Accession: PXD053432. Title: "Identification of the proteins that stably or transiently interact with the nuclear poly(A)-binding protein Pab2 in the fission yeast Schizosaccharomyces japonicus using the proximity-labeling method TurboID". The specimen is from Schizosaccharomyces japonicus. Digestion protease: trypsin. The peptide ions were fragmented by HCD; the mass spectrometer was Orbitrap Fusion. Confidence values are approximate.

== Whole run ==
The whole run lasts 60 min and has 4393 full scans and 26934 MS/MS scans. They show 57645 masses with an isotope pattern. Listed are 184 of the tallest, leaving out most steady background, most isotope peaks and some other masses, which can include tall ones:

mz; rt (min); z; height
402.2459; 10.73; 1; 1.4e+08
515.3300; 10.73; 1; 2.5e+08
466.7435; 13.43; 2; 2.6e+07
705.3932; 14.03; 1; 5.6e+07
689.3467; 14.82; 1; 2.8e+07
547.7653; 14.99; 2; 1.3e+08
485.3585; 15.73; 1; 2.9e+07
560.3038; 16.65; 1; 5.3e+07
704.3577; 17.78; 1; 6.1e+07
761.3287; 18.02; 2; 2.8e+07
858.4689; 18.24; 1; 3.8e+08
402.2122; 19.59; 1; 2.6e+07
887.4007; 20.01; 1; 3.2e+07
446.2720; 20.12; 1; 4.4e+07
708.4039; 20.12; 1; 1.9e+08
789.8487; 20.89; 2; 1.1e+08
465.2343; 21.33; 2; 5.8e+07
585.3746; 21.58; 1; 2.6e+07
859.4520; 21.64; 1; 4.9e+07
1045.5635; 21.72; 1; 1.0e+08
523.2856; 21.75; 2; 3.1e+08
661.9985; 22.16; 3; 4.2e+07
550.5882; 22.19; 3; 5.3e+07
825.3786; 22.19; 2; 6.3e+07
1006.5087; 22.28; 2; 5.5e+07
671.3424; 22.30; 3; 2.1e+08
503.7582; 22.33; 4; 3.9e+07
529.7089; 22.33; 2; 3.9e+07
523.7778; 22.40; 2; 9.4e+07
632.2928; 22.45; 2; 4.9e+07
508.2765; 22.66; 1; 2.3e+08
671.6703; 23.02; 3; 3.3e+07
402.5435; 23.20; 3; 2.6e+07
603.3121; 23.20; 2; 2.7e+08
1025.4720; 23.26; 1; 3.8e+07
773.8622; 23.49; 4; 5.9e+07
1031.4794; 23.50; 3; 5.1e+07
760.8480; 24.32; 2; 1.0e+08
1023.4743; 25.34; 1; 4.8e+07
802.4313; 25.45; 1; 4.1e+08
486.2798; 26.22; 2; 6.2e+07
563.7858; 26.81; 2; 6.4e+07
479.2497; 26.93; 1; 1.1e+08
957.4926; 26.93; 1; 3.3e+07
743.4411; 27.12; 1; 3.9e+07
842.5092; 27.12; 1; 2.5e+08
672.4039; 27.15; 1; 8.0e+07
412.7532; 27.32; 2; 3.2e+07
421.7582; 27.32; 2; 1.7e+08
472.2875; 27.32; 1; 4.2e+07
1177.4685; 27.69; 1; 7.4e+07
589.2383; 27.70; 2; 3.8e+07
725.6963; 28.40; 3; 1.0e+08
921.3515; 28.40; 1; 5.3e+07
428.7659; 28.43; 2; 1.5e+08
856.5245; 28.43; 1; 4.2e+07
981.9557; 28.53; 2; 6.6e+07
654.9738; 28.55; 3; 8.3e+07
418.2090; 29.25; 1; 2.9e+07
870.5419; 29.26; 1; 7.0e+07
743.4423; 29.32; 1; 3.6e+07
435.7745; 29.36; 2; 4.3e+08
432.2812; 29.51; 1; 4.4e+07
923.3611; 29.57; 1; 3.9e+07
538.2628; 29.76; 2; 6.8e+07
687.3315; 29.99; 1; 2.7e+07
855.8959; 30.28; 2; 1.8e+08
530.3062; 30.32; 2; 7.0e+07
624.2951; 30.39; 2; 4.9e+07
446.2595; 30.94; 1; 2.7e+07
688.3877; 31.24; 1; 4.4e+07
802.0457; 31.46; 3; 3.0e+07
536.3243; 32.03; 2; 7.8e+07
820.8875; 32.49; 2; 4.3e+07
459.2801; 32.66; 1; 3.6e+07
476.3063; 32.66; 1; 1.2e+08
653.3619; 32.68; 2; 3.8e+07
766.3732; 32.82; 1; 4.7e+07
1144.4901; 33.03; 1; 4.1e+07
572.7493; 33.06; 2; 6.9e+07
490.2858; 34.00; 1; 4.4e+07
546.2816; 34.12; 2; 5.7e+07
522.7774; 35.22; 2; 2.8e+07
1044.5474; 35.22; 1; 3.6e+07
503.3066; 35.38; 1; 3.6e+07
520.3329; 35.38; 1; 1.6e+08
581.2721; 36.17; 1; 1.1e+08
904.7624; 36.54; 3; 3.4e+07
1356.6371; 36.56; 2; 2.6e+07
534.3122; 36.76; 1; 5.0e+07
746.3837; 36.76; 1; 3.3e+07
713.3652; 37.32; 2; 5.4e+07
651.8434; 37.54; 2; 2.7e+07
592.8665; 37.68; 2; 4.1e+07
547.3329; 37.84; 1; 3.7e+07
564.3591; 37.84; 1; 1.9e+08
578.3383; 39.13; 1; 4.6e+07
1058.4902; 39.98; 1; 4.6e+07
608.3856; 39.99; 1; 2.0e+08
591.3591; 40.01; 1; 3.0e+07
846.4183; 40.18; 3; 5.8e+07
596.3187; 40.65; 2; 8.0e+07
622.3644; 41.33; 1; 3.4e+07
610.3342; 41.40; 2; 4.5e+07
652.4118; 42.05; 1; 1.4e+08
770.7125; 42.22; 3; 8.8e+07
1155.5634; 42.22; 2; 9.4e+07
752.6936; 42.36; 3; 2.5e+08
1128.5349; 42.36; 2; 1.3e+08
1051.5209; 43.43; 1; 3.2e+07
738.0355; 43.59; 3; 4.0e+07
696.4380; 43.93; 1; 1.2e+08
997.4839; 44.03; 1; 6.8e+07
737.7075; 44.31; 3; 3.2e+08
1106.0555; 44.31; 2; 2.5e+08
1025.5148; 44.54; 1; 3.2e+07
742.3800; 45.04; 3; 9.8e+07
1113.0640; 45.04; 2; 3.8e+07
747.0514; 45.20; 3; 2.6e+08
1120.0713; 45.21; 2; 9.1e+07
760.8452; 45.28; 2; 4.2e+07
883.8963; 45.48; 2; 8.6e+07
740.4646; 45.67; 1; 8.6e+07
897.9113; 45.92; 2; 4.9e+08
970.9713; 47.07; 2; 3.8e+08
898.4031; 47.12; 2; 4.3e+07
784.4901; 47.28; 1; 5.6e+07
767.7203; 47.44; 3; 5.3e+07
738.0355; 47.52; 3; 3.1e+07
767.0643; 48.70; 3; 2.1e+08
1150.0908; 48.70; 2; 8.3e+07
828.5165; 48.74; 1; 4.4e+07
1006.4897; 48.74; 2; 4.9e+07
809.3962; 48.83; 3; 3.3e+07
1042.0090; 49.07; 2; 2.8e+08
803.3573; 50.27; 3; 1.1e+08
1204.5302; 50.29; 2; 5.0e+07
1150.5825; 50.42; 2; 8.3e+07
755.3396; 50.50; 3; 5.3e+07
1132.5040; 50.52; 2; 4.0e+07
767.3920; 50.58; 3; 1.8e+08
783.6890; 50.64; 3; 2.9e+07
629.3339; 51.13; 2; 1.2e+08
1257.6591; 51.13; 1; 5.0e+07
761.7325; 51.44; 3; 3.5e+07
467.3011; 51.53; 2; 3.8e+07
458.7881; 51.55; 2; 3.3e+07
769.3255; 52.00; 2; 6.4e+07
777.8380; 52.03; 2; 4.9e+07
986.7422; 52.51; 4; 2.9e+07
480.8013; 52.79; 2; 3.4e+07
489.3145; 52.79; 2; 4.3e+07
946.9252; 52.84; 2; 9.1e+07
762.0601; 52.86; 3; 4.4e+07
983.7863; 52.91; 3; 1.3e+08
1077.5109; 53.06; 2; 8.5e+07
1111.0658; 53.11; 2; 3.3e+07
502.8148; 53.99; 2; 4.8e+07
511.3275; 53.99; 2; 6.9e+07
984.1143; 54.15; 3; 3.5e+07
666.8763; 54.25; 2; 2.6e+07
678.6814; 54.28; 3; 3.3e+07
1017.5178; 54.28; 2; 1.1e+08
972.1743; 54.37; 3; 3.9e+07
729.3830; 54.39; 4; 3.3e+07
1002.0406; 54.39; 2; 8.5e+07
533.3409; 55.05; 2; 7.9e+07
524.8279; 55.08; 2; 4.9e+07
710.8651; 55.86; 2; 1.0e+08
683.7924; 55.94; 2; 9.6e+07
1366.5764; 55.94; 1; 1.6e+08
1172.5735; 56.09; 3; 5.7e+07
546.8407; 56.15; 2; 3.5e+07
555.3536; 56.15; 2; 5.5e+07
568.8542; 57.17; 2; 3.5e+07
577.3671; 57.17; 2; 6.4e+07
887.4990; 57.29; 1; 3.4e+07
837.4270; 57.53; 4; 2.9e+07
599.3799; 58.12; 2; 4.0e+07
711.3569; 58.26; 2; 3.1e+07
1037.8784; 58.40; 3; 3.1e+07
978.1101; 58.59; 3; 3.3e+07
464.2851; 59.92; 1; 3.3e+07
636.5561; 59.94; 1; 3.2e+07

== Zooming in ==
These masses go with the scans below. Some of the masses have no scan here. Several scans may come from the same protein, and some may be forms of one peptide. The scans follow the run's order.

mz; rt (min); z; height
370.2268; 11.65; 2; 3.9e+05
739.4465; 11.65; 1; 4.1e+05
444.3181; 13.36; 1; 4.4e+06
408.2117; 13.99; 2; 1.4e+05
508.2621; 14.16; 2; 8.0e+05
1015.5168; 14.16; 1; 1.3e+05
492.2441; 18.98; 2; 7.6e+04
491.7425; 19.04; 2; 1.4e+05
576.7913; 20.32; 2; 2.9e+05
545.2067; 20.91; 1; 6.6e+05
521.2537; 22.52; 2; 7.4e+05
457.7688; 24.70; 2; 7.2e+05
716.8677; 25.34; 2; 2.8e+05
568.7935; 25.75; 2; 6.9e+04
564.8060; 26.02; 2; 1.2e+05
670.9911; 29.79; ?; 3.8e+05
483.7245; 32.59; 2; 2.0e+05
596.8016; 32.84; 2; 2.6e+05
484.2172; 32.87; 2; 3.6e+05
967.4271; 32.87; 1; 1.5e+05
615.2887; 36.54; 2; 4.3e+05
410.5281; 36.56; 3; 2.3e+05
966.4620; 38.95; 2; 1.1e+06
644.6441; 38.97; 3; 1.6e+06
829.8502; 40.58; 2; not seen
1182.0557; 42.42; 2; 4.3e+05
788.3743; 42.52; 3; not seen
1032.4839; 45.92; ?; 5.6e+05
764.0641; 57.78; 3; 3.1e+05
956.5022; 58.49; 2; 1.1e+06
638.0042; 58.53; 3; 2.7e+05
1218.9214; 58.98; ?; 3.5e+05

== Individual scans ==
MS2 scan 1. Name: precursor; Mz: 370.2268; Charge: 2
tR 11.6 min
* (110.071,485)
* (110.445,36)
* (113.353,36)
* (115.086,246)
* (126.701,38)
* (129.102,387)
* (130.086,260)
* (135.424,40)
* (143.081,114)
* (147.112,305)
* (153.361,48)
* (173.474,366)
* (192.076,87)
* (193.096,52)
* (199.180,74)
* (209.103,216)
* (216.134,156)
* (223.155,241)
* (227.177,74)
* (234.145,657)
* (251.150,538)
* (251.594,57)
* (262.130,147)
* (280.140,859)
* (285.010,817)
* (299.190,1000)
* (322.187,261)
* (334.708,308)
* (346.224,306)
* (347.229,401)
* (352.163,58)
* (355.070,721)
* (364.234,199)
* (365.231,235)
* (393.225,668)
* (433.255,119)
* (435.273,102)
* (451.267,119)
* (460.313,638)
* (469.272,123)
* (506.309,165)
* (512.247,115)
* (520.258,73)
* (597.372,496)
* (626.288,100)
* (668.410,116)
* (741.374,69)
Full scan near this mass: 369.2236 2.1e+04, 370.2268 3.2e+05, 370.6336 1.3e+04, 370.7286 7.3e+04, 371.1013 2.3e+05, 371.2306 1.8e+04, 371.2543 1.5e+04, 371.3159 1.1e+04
What each peak is:
- imm H, 110.071
- a2, 115.086
- y1-H2O, 129.102
- y1-NH3, 130.086
- b2, 143.081
- y1, 147.112
- internal LI-CO, 199.180
- internal AH, 209.103
- y2-H2O, 216.134
- internal HL-CO, 223.155
- internal LI, 227.177
- y2, 234.145
- internal HL, 251.150
- b3-H2O, 262.130
- b3, 280.140
- y5++, 299.190
- internal AHL, 322.187
- y6++, 334.708
- y3, 347.229
- internal HLI, 364.234
- a4, 365.231
- b4, 393.225
- internal AHLI, 435.273
- internal HLIS, 451.267
- y4, 460.313
- b5, 506.309
- y5, 597.372
- y6, 668.410
Leading candidate: AAHLISK, probability 99%
Protein: Multifunctional fusion protein (put2, B6K1X2)

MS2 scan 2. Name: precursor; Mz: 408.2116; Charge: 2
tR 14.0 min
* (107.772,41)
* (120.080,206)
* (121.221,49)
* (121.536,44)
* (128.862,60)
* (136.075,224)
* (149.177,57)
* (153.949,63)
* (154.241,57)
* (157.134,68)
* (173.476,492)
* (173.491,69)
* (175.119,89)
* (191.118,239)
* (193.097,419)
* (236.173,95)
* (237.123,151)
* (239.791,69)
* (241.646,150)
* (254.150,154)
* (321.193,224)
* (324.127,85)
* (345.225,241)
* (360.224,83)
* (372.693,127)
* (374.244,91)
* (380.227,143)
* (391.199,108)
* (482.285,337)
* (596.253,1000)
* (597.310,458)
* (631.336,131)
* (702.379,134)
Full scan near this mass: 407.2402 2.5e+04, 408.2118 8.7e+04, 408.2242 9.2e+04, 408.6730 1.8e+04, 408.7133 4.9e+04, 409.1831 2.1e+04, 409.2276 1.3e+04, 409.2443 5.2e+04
What each peak is:
- imm F, 120.080
- y1, 175.119
- a2, 191.118
- y4++, 241.646
- y3, 345.225
- y6++, 372.693
- y4, 482.285
- y5, 597.310
Leading candidate: AFDHAVR, probability 90%
Protein: aspartate transaminase (caa1, B6K3W4)

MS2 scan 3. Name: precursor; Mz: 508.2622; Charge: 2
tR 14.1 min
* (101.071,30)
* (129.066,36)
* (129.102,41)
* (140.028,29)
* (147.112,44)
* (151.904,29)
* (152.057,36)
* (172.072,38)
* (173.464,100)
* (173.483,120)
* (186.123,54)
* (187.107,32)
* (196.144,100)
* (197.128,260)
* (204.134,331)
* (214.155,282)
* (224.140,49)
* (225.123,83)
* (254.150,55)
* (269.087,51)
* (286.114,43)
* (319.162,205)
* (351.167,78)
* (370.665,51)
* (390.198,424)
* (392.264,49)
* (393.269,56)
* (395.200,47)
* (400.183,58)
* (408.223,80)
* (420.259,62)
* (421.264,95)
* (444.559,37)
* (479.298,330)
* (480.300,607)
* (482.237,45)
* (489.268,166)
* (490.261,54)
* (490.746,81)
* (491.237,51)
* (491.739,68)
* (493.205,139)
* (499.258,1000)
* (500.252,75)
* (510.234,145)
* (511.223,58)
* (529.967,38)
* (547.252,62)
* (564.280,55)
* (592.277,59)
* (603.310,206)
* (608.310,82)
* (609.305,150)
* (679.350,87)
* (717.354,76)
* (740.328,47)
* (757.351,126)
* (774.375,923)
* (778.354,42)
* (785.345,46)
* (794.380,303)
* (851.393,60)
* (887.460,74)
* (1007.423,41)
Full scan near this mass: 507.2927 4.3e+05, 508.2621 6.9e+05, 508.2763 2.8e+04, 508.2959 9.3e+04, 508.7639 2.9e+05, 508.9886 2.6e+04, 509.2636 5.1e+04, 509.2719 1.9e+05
What each peak is:
- a1, 101.071
- y1-H2O, 129.102
- y1, 147.112
- internal GN, 172.072
- y2-H2O, 186.123
- y2-NH3, 187.107
- y2, 204.134
- a2, 214.155
- b2-H2O, 224.140
- b2-NH3, 225.123
- internal GNN, 286.114
- y3, 319.162
- y4, 390.198
- internal NVAD, 400.183
- y5, 489.268
- precursor-H2O++, 499.258
- b5-NH3, 510.234
- y6, 603.310
- b6-H2O, 608.310
- b6-NH3, 609.305
- b7-H2O, 679.350
- y7, 717.354
- y8-NH3, 757.351
- y8, 774.375
- b8-H2O, 794.380
- y9, 887.460
Leading candidate: QIGNNVADGK, probability 99%
Protein: Multifunctional fusion protein (put2, B6K1X2)

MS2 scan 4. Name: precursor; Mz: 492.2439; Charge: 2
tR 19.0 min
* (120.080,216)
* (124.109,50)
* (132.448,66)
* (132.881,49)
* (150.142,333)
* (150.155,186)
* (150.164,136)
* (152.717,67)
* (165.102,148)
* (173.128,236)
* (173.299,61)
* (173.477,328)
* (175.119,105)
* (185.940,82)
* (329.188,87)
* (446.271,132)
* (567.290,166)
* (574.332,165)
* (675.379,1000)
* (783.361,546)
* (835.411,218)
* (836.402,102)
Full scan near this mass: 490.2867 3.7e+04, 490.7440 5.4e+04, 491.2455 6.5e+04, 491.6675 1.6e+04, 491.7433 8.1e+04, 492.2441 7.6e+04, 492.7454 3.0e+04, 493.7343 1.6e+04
What each peak is:
- imm F, 120.080
- y1, 175.119
- y6-H2O++, 329.188
- y4, 446.271
- y5, 574.332
- y6, 675.379
- y7, 835.411
Leading candidate: FC(cam)TQTAVR selected as M+1, probability 99%
Protein: Sterol 24-C-methyltransferase (erg6, B6K4H0)

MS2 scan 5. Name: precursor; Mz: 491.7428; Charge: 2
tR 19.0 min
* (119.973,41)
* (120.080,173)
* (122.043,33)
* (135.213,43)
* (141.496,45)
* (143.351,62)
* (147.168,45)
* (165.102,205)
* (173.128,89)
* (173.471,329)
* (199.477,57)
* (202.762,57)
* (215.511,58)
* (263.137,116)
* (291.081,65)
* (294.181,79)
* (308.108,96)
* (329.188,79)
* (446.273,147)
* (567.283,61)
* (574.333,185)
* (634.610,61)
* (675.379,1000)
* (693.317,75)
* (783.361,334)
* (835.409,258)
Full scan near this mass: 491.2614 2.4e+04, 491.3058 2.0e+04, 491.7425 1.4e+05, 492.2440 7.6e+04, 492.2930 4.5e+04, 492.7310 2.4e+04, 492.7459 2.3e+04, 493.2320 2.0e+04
What each peak is:
- imm F, 120.080
- b2, 308.108
- y6-H2O++, 329.188
- y4, 446.273
- y5, 574.333
- y6, 675.379
- y7, 835.409
Leading candidate: FC(cam)TQTAVR, probability 99%
Protein: Sterol 24-C-methyltransferase (erg6, B6K4H0)

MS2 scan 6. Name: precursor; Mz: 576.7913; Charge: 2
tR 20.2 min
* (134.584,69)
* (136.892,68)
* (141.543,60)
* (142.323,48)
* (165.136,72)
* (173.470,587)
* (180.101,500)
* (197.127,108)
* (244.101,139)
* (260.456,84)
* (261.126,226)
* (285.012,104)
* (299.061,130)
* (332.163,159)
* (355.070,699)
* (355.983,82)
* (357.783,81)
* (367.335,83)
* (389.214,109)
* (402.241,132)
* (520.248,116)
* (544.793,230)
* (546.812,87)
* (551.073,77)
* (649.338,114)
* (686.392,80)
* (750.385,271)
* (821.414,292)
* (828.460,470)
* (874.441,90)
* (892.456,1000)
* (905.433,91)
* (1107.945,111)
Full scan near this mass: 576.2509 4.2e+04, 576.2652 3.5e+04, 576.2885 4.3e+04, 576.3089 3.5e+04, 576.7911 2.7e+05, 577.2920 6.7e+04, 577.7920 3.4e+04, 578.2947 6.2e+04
What each peak is:
- b2-CH4SO, 197.127
- b2, 261.126
- b3, 332.163
- y4, 389.214
- y10++, 520.248
- precursor-CH4SO++, 544.793
- y6, 649.338
- y7, 750.385
- y8, 821.414
- y9-CH4SO, 828.460
- y9-H2O, 874.441
- y9, 892.456
Leading candidate: LM(ox)AATM(ox)LGQGK, probability 99%
Protein: Multifunctional fusion protein (put2, B6K1X2)

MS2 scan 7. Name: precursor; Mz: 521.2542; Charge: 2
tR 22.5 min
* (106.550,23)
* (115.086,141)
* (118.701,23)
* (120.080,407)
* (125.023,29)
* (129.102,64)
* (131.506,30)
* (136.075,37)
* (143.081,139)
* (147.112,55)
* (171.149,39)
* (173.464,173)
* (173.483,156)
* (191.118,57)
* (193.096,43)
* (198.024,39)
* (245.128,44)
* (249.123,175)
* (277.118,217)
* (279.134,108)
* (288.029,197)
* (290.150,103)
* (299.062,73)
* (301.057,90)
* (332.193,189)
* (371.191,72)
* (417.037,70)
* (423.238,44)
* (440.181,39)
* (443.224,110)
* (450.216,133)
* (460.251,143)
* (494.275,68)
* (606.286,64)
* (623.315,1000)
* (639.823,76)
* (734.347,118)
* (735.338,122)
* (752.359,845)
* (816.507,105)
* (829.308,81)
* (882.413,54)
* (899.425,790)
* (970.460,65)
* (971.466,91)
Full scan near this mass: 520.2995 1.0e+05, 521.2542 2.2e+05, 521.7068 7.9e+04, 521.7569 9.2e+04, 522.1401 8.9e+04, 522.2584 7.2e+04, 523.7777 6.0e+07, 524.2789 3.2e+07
What each peak is:
- a2, 115.086
- imm F, 120.080
- y1-H2O, 129.102
- imm Y, 136.075
- b2, 143.081
- y1, 147.112
- internal FE-CO, 249.123
- internal FE, 277.118
- b3, 290.150
- y3, 332.193
- internal FEY, 440.181
- y4-NH3, 443.224
- y7++, 450.216
- y4, 460.251
- y5-NH3, 606.286
- y5, 623.315
- y6-H2O, 734.347
- y6-NH3, 735.338
- y6, 752.359
- y7, 899.425
- y8, 970.460
Leading candidate: AAFEYQGQK, probability 99%
Protein: Multifunctional fusion protein (put2, B6K1X2)

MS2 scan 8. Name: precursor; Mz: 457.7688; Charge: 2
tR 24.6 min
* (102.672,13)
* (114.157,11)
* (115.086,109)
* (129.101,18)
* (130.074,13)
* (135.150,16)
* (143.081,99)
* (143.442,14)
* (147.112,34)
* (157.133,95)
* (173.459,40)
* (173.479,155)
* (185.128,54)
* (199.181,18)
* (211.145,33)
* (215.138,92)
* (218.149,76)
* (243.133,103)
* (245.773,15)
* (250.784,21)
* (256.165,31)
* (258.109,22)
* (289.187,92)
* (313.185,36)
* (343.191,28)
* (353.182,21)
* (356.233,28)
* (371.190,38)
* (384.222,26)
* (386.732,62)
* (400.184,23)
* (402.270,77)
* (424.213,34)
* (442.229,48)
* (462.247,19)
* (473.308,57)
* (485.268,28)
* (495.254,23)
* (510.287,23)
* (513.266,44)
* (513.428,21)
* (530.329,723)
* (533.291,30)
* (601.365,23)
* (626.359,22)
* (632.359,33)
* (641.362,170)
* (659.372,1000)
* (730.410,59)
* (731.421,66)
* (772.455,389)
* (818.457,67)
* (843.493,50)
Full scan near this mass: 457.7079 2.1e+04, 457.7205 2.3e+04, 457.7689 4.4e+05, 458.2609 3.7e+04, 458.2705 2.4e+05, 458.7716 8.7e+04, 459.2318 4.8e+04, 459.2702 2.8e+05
What each peak is:
- a2, 115.086
- y1-H2O, 129.101
- b2, 143.081
- y1, 147.112
- internal AI-CO, 157.133
- internal AI, 185.128
- internal IE-CO, 215.138
- y2, 218.149
- internal IE, 243.133
- b3, 256.165
- internal EGA, 258.109
- y3, 289.187
- internal GALA, 313.185
- internal AIEG, 371.190
- y8++, 386.732
- y4, 402.270
- b5, 442.229
- y5, 473.308
- a6, 485.268
- b6-H2O, 495.254
- b6, 513.266
- y6, 530.329
- y7-H2O, 641.362
- y7, 659.372
- y8, 772.455
- y9, 843.493
Leading candidate: AAIEGALAAK, probability 99%
Protein: Multifunctional fusion protein (put2, B6K1X2)

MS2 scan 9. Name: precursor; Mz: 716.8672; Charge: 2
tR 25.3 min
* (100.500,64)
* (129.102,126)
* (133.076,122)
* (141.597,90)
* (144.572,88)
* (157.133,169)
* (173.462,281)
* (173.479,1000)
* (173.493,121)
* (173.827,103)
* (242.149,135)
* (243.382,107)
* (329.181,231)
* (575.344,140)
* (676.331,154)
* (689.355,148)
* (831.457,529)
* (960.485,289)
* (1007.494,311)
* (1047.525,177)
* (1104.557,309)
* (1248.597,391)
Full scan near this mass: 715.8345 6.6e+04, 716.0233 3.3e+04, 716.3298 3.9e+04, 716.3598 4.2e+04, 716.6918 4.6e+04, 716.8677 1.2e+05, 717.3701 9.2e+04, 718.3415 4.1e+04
What each peak is:
- y1-H2O, 129.102
- a2, 157.133
- b3, 242.149
- b4, 329.181
- y5, 575.344
- y8, 831.457
- y9, 960.485
- y10, 1047.525
- y11, 1104.557
- y13, 1248.597
Leading candidate: AIGSGSEGAQSELVK, probability 99%
Protein: Proteasome subunit alpha type (pup2, B6K5H3)

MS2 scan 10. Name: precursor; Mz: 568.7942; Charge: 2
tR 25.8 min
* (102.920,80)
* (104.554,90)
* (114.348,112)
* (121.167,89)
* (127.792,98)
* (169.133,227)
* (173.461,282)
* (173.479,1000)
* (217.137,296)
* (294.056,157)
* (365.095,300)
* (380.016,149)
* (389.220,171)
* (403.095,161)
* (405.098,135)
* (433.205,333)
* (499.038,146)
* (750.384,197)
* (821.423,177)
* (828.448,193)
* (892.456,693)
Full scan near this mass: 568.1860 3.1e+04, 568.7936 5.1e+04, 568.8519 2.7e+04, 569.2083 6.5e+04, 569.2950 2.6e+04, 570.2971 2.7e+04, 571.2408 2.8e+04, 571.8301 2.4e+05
Against scan 6, the neutral mass is about 15.99 Da lighter. Recurring here: that scan's y4, y7, y8 and y9.
What each peak is:
- a2, 217.137
- y4, 389.220
- y7, 750.384
- y8, 821.423
- y9, 892.456
Leading candidate: LMAATM(ox)LGQGK, probability 90%
Protein: Multifunctional fusion protein (put2, B6K1X2)

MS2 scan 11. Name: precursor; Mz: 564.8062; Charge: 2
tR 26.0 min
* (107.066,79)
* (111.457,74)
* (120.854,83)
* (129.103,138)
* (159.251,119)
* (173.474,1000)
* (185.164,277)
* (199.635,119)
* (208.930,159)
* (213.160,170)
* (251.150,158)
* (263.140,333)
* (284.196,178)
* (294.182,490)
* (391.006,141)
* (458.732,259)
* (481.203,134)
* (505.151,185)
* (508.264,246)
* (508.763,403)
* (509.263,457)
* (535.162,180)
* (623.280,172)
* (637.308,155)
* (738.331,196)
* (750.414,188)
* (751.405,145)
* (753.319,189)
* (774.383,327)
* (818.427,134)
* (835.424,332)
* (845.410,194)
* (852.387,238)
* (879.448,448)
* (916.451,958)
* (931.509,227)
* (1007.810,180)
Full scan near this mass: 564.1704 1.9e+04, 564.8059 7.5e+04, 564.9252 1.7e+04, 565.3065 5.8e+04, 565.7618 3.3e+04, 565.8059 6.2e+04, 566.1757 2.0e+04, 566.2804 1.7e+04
What each peak is:
- y1-H2O, 129.103
- a2, 185.164
- b2, 213.160
- b3, 284.196
- y2, 294.182
- y8++, 458.732
- internal HVED, 481.203
- y9++, 508.264
- y5, 637.308
- y6, 774.383
- b8, 835.424
- y7, 845.410
- y8, 916.451
Leading candidate: IVAAHVEDFK, probability 99%
Protein: Riboflavin synthase (rib5, B6K2M4)

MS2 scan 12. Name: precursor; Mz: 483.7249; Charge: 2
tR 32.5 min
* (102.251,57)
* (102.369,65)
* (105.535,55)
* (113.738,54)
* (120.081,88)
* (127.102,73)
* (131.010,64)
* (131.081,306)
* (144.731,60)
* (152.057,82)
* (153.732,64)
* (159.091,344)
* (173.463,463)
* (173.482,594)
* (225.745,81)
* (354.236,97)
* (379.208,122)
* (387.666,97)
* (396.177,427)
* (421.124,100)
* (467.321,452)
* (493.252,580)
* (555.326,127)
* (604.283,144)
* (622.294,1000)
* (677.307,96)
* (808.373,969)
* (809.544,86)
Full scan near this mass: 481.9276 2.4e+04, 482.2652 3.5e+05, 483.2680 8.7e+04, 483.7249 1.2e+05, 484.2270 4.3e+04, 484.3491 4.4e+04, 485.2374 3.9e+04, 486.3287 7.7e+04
What each peak is:
- imm F, 120.081
- a2, 131.081
- imm W, 159.091
- y3, 379.208
- y6-NH3++, 396.177
- y4, 493.252
- y5-H2O, 604.283
- y5, 622.294
- y6, 808.373
Leading candidate: SAWENGFR, probability 99%
Protein: Multifunctional fusion protein (put2, B6K1X2)

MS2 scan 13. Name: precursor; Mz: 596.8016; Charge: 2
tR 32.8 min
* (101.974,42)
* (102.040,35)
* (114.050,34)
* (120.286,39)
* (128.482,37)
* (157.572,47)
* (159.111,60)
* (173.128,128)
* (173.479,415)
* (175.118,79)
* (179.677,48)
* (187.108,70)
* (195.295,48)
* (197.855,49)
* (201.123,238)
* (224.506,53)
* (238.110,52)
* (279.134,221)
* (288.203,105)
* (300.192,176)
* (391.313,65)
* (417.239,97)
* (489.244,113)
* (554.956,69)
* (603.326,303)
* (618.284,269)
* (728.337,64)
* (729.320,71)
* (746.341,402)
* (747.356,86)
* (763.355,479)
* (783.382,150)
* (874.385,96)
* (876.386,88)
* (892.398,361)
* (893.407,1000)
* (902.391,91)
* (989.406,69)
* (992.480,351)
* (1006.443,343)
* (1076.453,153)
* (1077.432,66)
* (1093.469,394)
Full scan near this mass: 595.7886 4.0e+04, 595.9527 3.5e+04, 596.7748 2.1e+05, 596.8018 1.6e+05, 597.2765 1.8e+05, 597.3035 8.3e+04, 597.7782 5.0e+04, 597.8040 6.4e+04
What each peak is:
- a2, 173.128
- y1, 175.118
- b2, 201.123
- b3, 300.192
- y4, 489.244
- y5, 618.284
- y6-H2O, 728.337
- y6-NH3, 729.320
- y6, 746.341
- y7-NH3, 876.386
- y7, 893.407
- y8, 992.480
Leading candidate: SLVFQEAENR, probability 99%
Protein: ornithine carbamoyltransferase (arg3, B6JW65)
Likely co-fragmented peptide: VSNEC(cam)WEIR (2+, m/z 596.77): b2 187.108, y2 288.203, y4 603.326, y5 763.355, y6 892.398, y7 1006.443, y8 1093.469

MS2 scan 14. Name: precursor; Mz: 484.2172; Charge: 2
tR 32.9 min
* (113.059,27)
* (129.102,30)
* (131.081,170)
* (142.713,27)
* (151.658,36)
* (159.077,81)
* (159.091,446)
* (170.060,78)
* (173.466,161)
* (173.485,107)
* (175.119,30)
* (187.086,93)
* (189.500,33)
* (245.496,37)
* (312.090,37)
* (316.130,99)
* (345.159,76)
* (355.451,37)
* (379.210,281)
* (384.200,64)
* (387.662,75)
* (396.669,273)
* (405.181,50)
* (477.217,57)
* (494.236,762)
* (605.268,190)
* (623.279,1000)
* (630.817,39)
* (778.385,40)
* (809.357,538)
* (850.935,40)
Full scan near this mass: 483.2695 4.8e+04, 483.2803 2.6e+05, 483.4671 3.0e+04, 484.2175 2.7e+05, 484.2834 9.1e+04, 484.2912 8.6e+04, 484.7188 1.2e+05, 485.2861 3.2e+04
Relative to scan 12, the neutral mass is about 0.98 Da heavier. Recurring here: that scan's y3. Moved by the same mass: that scan's y4 to 494.236, y5 to 623.279, y6 to 809.357.
What each peak is:
- a2, 131.081
- b2, 159.077
- imm W, 159.091
- y1, 175.119
- internal WE, 316.130
- b3, 345.159
- y3, 379.210
- y6-NH3++, 396.669
- y6++, 405.181
- y4, 494.236
- y5-H2O, 605.268
- y5, 623.279
- y6, 809.357
Leading candidate: SAWEN(deam)GFR, probability 99%
Protein: Multifunctional fusion protein (put2, B6K1X2)

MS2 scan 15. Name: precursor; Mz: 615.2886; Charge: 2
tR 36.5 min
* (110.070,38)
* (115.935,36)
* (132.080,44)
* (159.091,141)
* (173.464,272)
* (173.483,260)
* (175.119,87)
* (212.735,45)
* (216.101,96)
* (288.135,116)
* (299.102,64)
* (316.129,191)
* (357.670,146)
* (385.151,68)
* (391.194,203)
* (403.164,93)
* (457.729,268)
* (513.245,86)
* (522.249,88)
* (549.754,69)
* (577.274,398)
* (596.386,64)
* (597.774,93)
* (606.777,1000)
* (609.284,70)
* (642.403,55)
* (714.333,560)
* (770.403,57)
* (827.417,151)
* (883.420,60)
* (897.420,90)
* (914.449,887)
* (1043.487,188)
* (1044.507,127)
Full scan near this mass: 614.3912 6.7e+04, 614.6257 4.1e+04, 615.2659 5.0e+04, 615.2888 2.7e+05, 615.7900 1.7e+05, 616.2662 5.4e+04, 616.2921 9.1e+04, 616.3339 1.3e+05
What each peak is:
- imm H, 110.070
- imm W, 159.091
- y1, 175.119
- a2, 288.135
- b2, 316.129
- y5++, 357.670
- b3-H2O, 385.151
- y3, 391.194
- b3, 403.164
- y7++, 457.729
- y8-H2O++, 513.245
- y8++, 522.249
- y4, 577.274
- precursor-NH3++, 606.777
- y5, 714.333
- y6, 827.417
- y7-NH3, 897.420
- y7, 914.449
- y8, 1043.487
Leading candidate: WESLHWSER, probability 99%
Protein: Multifunctional fusion protein (put2, B6K1X2)

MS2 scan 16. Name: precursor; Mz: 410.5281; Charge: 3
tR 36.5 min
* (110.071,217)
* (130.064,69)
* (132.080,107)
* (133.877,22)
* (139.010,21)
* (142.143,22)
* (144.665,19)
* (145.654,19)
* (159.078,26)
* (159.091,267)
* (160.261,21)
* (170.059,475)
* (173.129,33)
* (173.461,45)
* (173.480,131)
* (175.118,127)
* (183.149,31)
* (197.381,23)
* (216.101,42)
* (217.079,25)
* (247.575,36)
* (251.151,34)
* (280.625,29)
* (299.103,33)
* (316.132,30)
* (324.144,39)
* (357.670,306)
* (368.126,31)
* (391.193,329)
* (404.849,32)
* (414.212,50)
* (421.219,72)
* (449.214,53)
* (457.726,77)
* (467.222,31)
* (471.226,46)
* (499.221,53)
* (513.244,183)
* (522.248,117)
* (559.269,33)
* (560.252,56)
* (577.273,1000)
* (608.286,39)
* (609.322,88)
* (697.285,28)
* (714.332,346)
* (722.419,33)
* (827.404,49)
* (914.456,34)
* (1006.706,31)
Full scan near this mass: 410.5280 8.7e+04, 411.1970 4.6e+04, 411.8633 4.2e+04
Same neutral mass as scan 15, at another charge and at about the same time. Shared peaks include scan 15's y3, y4, y5, y5++, y6, y7, y7++ and y8++.
What each peak is:
- imm H, 110.071
- imm W, 159.091
- y1, 175.118
- internal LH, 251.151
- y4-NH3++, 280.625
- b2, 316.132
- internal HW, 324.144
- y5++, 357.670
- y3, 391.193
- precursor-NH3+++, 404.849
- y6++, 414.212
- y7-NH3++, 449.214
- y7++, 457.726
- internal ESLH, 467.222
- y8-H2O++, 513.244
- y8++, 522.248
- y4-H2O, 559.269
- y4-NH3, 560.252
- y4, 577.273
- y5, 714.332
- y6, 827.404
- y7, 914.456
Leading candidate: WESLHWSER, probability 99%
Protein: Multifunctional fusion protein (put2, B6K1X2)

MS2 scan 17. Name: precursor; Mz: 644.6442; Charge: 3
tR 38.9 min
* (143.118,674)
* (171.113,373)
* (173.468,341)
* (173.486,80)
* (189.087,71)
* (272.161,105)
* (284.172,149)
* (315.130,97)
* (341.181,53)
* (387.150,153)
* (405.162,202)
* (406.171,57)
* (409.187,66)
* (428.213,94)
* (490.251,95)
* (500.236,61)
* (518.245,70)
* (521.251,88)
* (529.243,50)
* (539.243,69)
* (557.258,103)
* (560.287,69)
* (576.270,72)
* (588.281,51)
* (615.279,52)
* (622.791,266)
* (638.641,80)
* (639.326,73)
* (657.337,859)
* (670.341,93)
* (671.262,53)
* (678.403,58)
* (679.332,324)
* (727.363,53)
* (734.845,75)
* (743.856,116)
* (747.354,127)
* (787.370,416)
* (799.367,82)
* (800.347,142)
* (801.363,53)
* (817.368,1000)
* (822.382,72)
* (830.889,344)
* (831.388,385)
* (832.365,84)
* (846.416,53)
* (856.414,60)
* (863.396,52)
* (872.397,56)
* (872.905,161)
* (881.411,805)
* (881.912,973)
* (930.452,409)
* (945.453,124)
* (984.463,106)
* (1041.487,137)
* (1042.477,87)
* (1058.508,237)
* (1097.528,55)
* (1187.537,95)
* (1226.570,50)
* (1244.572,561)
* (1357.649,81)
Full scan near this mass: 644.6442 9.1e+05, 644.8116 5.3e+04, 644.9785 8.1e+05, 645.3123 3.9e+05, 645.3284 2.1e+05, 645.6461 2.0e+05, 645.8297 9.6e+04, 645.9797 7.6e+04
What each peak is:
- a2, 143.118
- b2, 171.113
- internal TS, 189.087
- b3, 272.161
- y2, 284.172
- internal GEQ, 315.130
- b4-H2O, 341.181
- internal C(cam)PF, 405.162
- y6++, 409.187
- b5-H2O, 428.213
- internal IC(cam)PF, 518.245
- y8-NH3++, 521.251
- b6-H2O, 557.258
- y4, 560.287
- y10++, 622.791
- precursor-H2O+++, 638.641
- y5-H2O, 639.326
- y5, 657.337
- b7-H2O, 670.341
- y11++, 679.332
- b8-H2O, 727.363
- y12-H2O++, 734.845
- y12++, 743.856
- y13++, 787.370
- y6-NH3, 800.347
- y6, 817.368
- y14++, 830.889
- y14++ isotope, 831.388
- b9-H2O, 856.414
- y15-H2O++, 872.397
- y15-NH3++, 872.905
- y15++, 881.411
- y15++ isotope, 881.912
- y7, 930.452
- b10-H2O, 984.463
- y8-NH3, 1041.487
- y8, 1058.508
- y10-H2O, 1226.570
- y10, 1244.572
- y11, 1357.649
Leading candidate: AVTSSEIGEQIC(cam)PFEHK, probability 99%
Protein: Multifunctional fusion protein (put2, B6K1X2)

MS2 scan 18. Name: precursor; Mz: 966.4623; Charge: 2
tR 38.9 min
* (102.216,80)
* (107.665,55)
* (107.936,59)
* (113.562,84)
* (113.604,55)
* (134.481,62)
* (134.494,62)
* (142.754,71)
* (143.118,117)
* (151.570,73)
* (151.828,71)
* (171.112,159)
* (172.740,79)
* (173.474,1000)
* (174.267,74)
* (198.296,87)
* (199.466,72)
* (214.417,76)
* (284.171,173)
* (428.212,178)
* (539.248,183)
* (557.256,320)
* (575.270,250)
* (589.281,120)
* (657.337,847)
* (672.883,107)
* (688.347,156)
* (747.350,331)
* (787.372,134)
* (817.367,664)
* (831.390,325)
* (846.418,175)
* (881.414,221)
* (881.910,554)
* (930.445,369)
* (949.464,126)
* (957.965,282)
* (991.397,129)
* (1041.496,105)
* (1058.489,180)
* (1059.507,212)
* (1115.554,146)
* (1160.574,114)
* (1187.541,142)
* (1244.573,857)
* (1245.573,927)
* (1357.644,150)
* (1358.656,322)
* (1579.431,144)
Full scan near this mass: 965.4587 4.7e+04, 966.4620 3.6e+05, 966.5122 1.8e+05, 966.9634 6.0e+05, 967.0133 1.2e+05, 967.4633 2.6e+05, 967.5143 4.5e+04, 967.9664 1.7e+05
The same neutral mass as scan 17, at another charge and at about the same time. Shared peaks include that scan's y5, y6, y7, y8, y10, y11, y13++ and y15++.
What each peak is:
- a2, 143.118
- b2, 171.112
- y2, 284.171
- b5-H2O, 428.212
- b6-H2O, 557.256
- b6, 575.270
- y5, 657.337
- b7, 688.347
- y13++, 787.372
- y6, 817.367
- y15++, 881.414
- y7, 930.445
- precursor-NH3++, 957.965
- y8-NH3, 1041.496
- y8, 1058.489
- b11, 1115.554
- y9, 1187.541
- y10, 1244.573
- y10 isotope, 1245.573
- y11, 1357.644
Leading candidate: AVTSSEIGEQIC(cam)PFEHK, probability 99%
Protein: Multifunctional fusion protein (put2, B6K1X2)

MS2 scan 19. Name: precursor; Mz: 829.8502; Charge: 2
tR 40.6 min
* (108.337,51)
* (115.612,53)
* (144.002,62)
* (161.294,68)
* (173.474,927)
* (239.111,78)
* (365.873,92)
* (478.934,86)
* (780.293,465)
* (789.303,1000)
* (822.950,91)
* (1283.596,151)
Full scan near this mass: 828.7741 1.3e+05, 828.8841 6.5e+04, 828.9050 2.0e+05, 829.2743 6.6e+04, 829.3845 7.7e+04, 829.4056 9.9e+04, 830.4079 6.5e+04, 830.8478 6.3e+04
What each peak is: no ion series assigned
Leading candidate: unassigned

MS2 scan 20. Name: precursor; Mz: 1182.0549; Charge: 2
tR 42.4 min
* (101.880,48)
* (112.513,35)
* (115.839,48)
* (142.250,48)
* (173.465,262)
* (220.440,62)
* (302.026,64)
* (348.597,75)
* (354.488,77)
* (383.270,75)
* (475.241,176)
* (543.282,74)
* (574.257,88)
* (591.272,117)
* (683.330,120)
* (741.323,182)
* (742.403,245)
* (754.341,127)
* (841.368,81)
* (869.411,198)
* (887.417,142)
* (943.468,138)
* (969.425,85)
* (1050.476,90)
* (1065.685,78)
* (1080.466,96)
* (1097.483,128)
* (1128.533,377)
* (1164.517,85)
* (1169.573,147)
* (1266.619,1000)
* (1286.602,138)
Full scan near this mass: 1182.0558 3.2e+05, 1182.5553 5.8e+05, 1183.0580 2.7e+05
What each peak is:
- y3, 475.241
- b5-NH3, 574.257
- b5, 591.272
- y6, 742.403
- b6, 754.341
- b7, 841.368
- y8, 943.468
- b8, 969.425
- b9-NH3, 1080.466
- b9, 1097.483
- y10, 1169.573
- y11, 1266.619
Leading candidate: YANELYSQQPPENSPGIWNR, probability 90%
Protein: Multifunctional fusion protein (put2, B6K1X2)

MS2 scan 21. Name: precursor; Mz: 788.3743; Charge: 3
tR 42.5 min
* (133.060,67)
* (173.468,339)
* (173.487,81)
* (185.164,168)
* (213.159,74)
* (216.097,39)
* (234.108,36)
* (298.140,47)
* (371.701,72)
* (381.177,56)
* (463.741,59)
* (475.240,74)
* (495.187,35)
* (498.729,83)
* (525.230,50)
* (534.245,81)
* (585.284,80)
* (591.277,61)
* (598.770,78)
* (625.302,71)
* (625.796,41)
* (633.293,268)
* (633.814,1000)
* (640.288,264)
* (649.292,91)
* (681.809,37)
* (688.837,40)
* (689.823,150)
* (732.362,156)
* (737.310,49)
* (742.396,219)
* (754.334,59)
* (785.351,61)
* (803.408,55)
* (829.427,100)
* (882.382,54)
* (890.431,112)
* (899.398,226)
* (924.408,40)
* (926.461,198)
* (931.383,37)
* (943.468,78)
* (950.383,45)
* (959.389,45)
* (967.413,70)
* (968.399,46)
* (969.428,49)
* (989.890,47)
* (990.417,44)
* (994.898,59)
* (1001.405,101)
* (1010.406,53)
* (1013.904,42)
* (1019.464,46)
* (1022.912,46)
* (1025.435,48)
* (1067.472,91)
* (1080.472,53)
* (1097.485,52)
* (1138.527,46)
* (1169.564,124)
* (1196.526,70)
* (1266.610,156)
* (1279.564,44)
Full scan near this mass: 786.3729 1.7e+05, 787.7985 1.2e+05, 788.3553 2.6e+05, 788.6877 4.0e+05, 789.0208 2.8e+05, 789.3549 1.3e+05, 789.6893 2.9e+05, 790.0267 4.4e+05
Same neutral mass as scan 20, in a different charge state and at about the same time. The peaks in common include that scan's b6, b8, b9, y3, y6, y8, y10 and y11.
What each peak is:
- y6++, 371.701
- y3, 475.240
- internal PPENS, 525.230
- y10++, 585.284
- b5, 591.277
- y11-NH3++, 625.302
- y11++, 633.814
- y12-H2O++, 688.837
- b6-NH3, 737.310
- y6, 742.396
- b6, 754.334
- y7, 829.427
- y8, 943.468
- b8, 969.428
- b9, 1097.485
- y10, 1169.564
- y11, 1266.610
Leading candidate: YANELYSQQPPENSPGIWNR, probability 90%
Protein: Multifunctional fusion protein (put2, B6K1X2)

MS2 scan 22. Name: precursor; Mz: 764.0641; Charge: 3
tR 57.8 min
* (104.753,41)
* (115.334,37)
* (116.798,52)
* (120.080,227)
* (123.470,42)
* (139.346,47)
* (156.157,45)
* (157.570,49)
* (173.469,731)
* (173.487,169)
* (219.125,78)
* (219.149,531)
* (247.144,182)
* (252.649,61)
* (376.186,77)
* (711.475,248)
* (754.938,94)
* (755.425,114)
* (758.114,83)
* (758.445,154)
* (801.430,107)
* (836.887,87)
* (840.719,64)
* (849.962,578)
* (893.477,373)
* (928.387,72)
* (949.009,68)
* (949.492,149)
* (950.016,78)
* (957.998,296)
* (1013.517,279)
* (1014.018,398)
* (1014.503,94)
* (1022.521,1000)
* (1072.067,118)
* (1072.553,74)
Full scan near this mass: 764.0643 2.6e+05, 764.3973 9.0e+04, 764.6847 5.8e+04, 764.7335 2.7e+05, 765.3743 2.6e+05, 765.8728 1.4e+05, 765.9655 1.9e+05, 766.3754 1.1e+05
What each peak is:
- imm F, 120.080
- a2, 219.149
- b2, 247.144
- b3, 376.186
- y7, 711.475
- y14++, 801.430
- y15++, 849.962
- y16++, 893.477
- y17-NH3++, 949.492
- y17++, 957.998
- y18-H2O++, 1013.517
- y18-NH3++, 1014.018
- y18++, 1022.521
- y19++, 1072.067
Leading candidate: FVEESPSFNHEYLPIAGLLK, probability 90%
Protein: aspartate transaminase (caa1, B6K3W4)

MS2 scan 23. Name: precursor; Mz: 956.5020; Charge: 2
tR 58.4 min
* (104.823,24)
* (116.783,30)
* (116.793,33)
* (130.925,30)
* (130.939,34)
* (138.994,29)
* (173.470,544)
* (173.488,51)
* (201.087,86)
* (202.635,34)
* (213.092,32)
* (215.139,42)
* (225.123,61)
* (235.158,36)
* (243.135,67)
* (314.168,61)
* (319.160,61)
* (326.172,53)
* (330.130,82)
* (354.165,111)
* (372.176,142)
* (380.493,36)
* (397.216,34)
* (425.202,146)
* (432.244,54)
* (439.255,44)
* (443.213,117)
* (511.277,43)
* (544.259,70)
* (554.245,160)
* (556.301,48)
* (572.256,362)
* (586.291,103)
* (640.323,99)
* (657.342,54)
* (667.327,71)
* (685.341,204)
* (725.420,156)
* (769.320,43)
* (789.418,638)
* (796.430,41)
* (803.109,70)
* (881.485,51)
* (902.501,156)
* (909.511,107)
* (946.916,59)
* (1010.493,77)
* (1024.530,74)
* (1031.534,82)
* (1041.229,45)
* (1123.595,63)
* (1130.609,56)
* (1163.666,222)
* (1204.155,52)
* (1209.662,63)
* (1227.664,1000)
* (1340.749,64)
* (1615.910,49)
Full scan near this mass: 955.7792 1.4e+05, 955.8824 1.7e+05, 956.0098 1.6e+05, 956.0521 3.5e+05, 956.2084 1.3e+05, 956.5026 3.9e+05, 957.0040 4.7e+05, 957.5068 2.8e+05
What each peak is:
- internal EA, 201.087
- a2, 215.139
- b2-H2O, 225.123
- b2, 243.135
- internal LEA, 314.168
- y3, 319.160
- internal PVE, 326.172
- internal EAE, 330.130
- b3-H2O, 354.165
- b3, 372.176
- b4-H2O, 425.202
- y4, 432.244
- internal ELPV, 439.255
- b4, 443.213
- a5, 544.259
- b5-H2O, 554.245
- b5, 572.256
- internal PLM(ox)IN(deam), 586.291
- a6, 657.342
- b6-H2O, 667.327
- b6, 685.341
- y7-CH4SO, 725.420
- y7, 789.418
- y8, 902.501
- b9, 1010.493
- y9, 1031.534
- b10, 1123.595
- y10, 1130.609
- y11-CH4SO, 1163.666
- y11-H2O, 1209.662
- y11, 1227.664
- y12, 1340.749
Leading candidate: ELEAELPVEIPLM(ox)IN(deam)GK, probability 95%
Protein: Multifunctional fusion protein (put2, B6K1X2)

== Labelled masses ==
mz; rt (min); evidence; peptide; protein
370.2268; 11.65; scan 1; AAHLISK; put2
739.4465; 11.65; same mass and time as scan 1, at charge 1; AAHLISK; put2
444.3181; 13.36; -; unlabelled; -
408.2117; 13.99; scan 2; AFDHAVR; caa1
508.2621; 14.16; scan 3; QIGNNVADGK; put2
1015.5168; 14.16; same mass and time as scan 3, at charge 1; QIGNNVADGK; put2
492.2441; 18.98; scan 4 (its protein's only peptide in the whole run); FC(cam)TQTAVR selected as M+1; erg6 (rests on one peptide)
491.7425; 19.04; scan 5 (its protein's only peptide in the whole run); FC(cam)TQTAVR; erg6 (rests on one peptide)
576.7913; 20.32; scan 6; LM(ox)AATM(ox)LGQGK; put2
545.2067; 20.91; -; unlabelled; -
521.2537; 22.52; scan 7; AAFEYQGQK; put2
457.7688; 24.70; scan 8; AAIEGALAAK; put2
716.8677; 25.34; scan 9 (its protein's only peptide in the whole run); AIGSGSEGAQSELVK; pup2 (rests on one peptide)
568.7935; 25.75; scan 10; LMAATM(ox)LGQGK; put2
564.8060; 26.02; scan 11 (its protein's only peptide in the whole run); IVAAHVEDFK; rib5 (rests on one peptide)
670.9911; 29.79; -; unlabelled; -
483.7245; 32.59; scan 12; SAWENGFR; put2
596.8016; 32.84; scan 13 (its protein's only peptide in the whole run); SLVFQEAENR; arg3 (rests on one peptide)
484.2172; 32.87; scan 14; SAWEN(deam)GFR; put2
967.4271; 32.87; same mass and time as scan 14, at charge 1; SAWEN(deam)GFR; put2
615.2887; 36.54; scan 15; WESLHWSER; put2
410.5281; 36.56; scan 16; WESLHWSER; put2
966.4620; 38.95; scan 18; AVTSSEIGEQIC(cam)PFEHK; put2
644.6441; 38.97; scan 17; AVTSSEIGEQIC(cam)PFEHK; put2
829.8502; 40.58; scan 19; unlabelled; -
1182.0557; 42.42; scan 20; YANELYSQQPPENSPGIWNR; put2
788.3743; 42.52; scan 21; YANELYSQQPPENSPGIWNR; put2
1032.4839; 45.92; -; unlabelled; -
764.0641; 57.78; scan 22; FVEESPSFNHEYLPIAGLLK; caa1
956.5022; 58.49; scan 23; ELEAELPVEIPLM(ox)IN(deam)GK; put2
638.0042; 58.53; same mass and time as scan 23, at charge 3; ELEAELPVEIPLM(ox)IN(deam)GK; put2
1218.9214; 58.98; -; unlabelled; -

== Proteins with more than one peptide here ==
- Scans 1, 3, 6, 7, 8, 10, 12, 14, 15, 16, 17, 18, 20, 21 and 23: 10 peptides of Multifunctional fusion protein (put2, B6K1X2). These scans cover residues 36-69, 85-94, 97-105, 112-118, 124-134, 157-176, 279-288, 323-331 and 343-350 of its 549 residues.
- Scans 2 and 22: 2 peptides of aspartate transaminase (caa1, B6K3W4). These scans cover residues 59-78 and 400-406 of its 409 residues.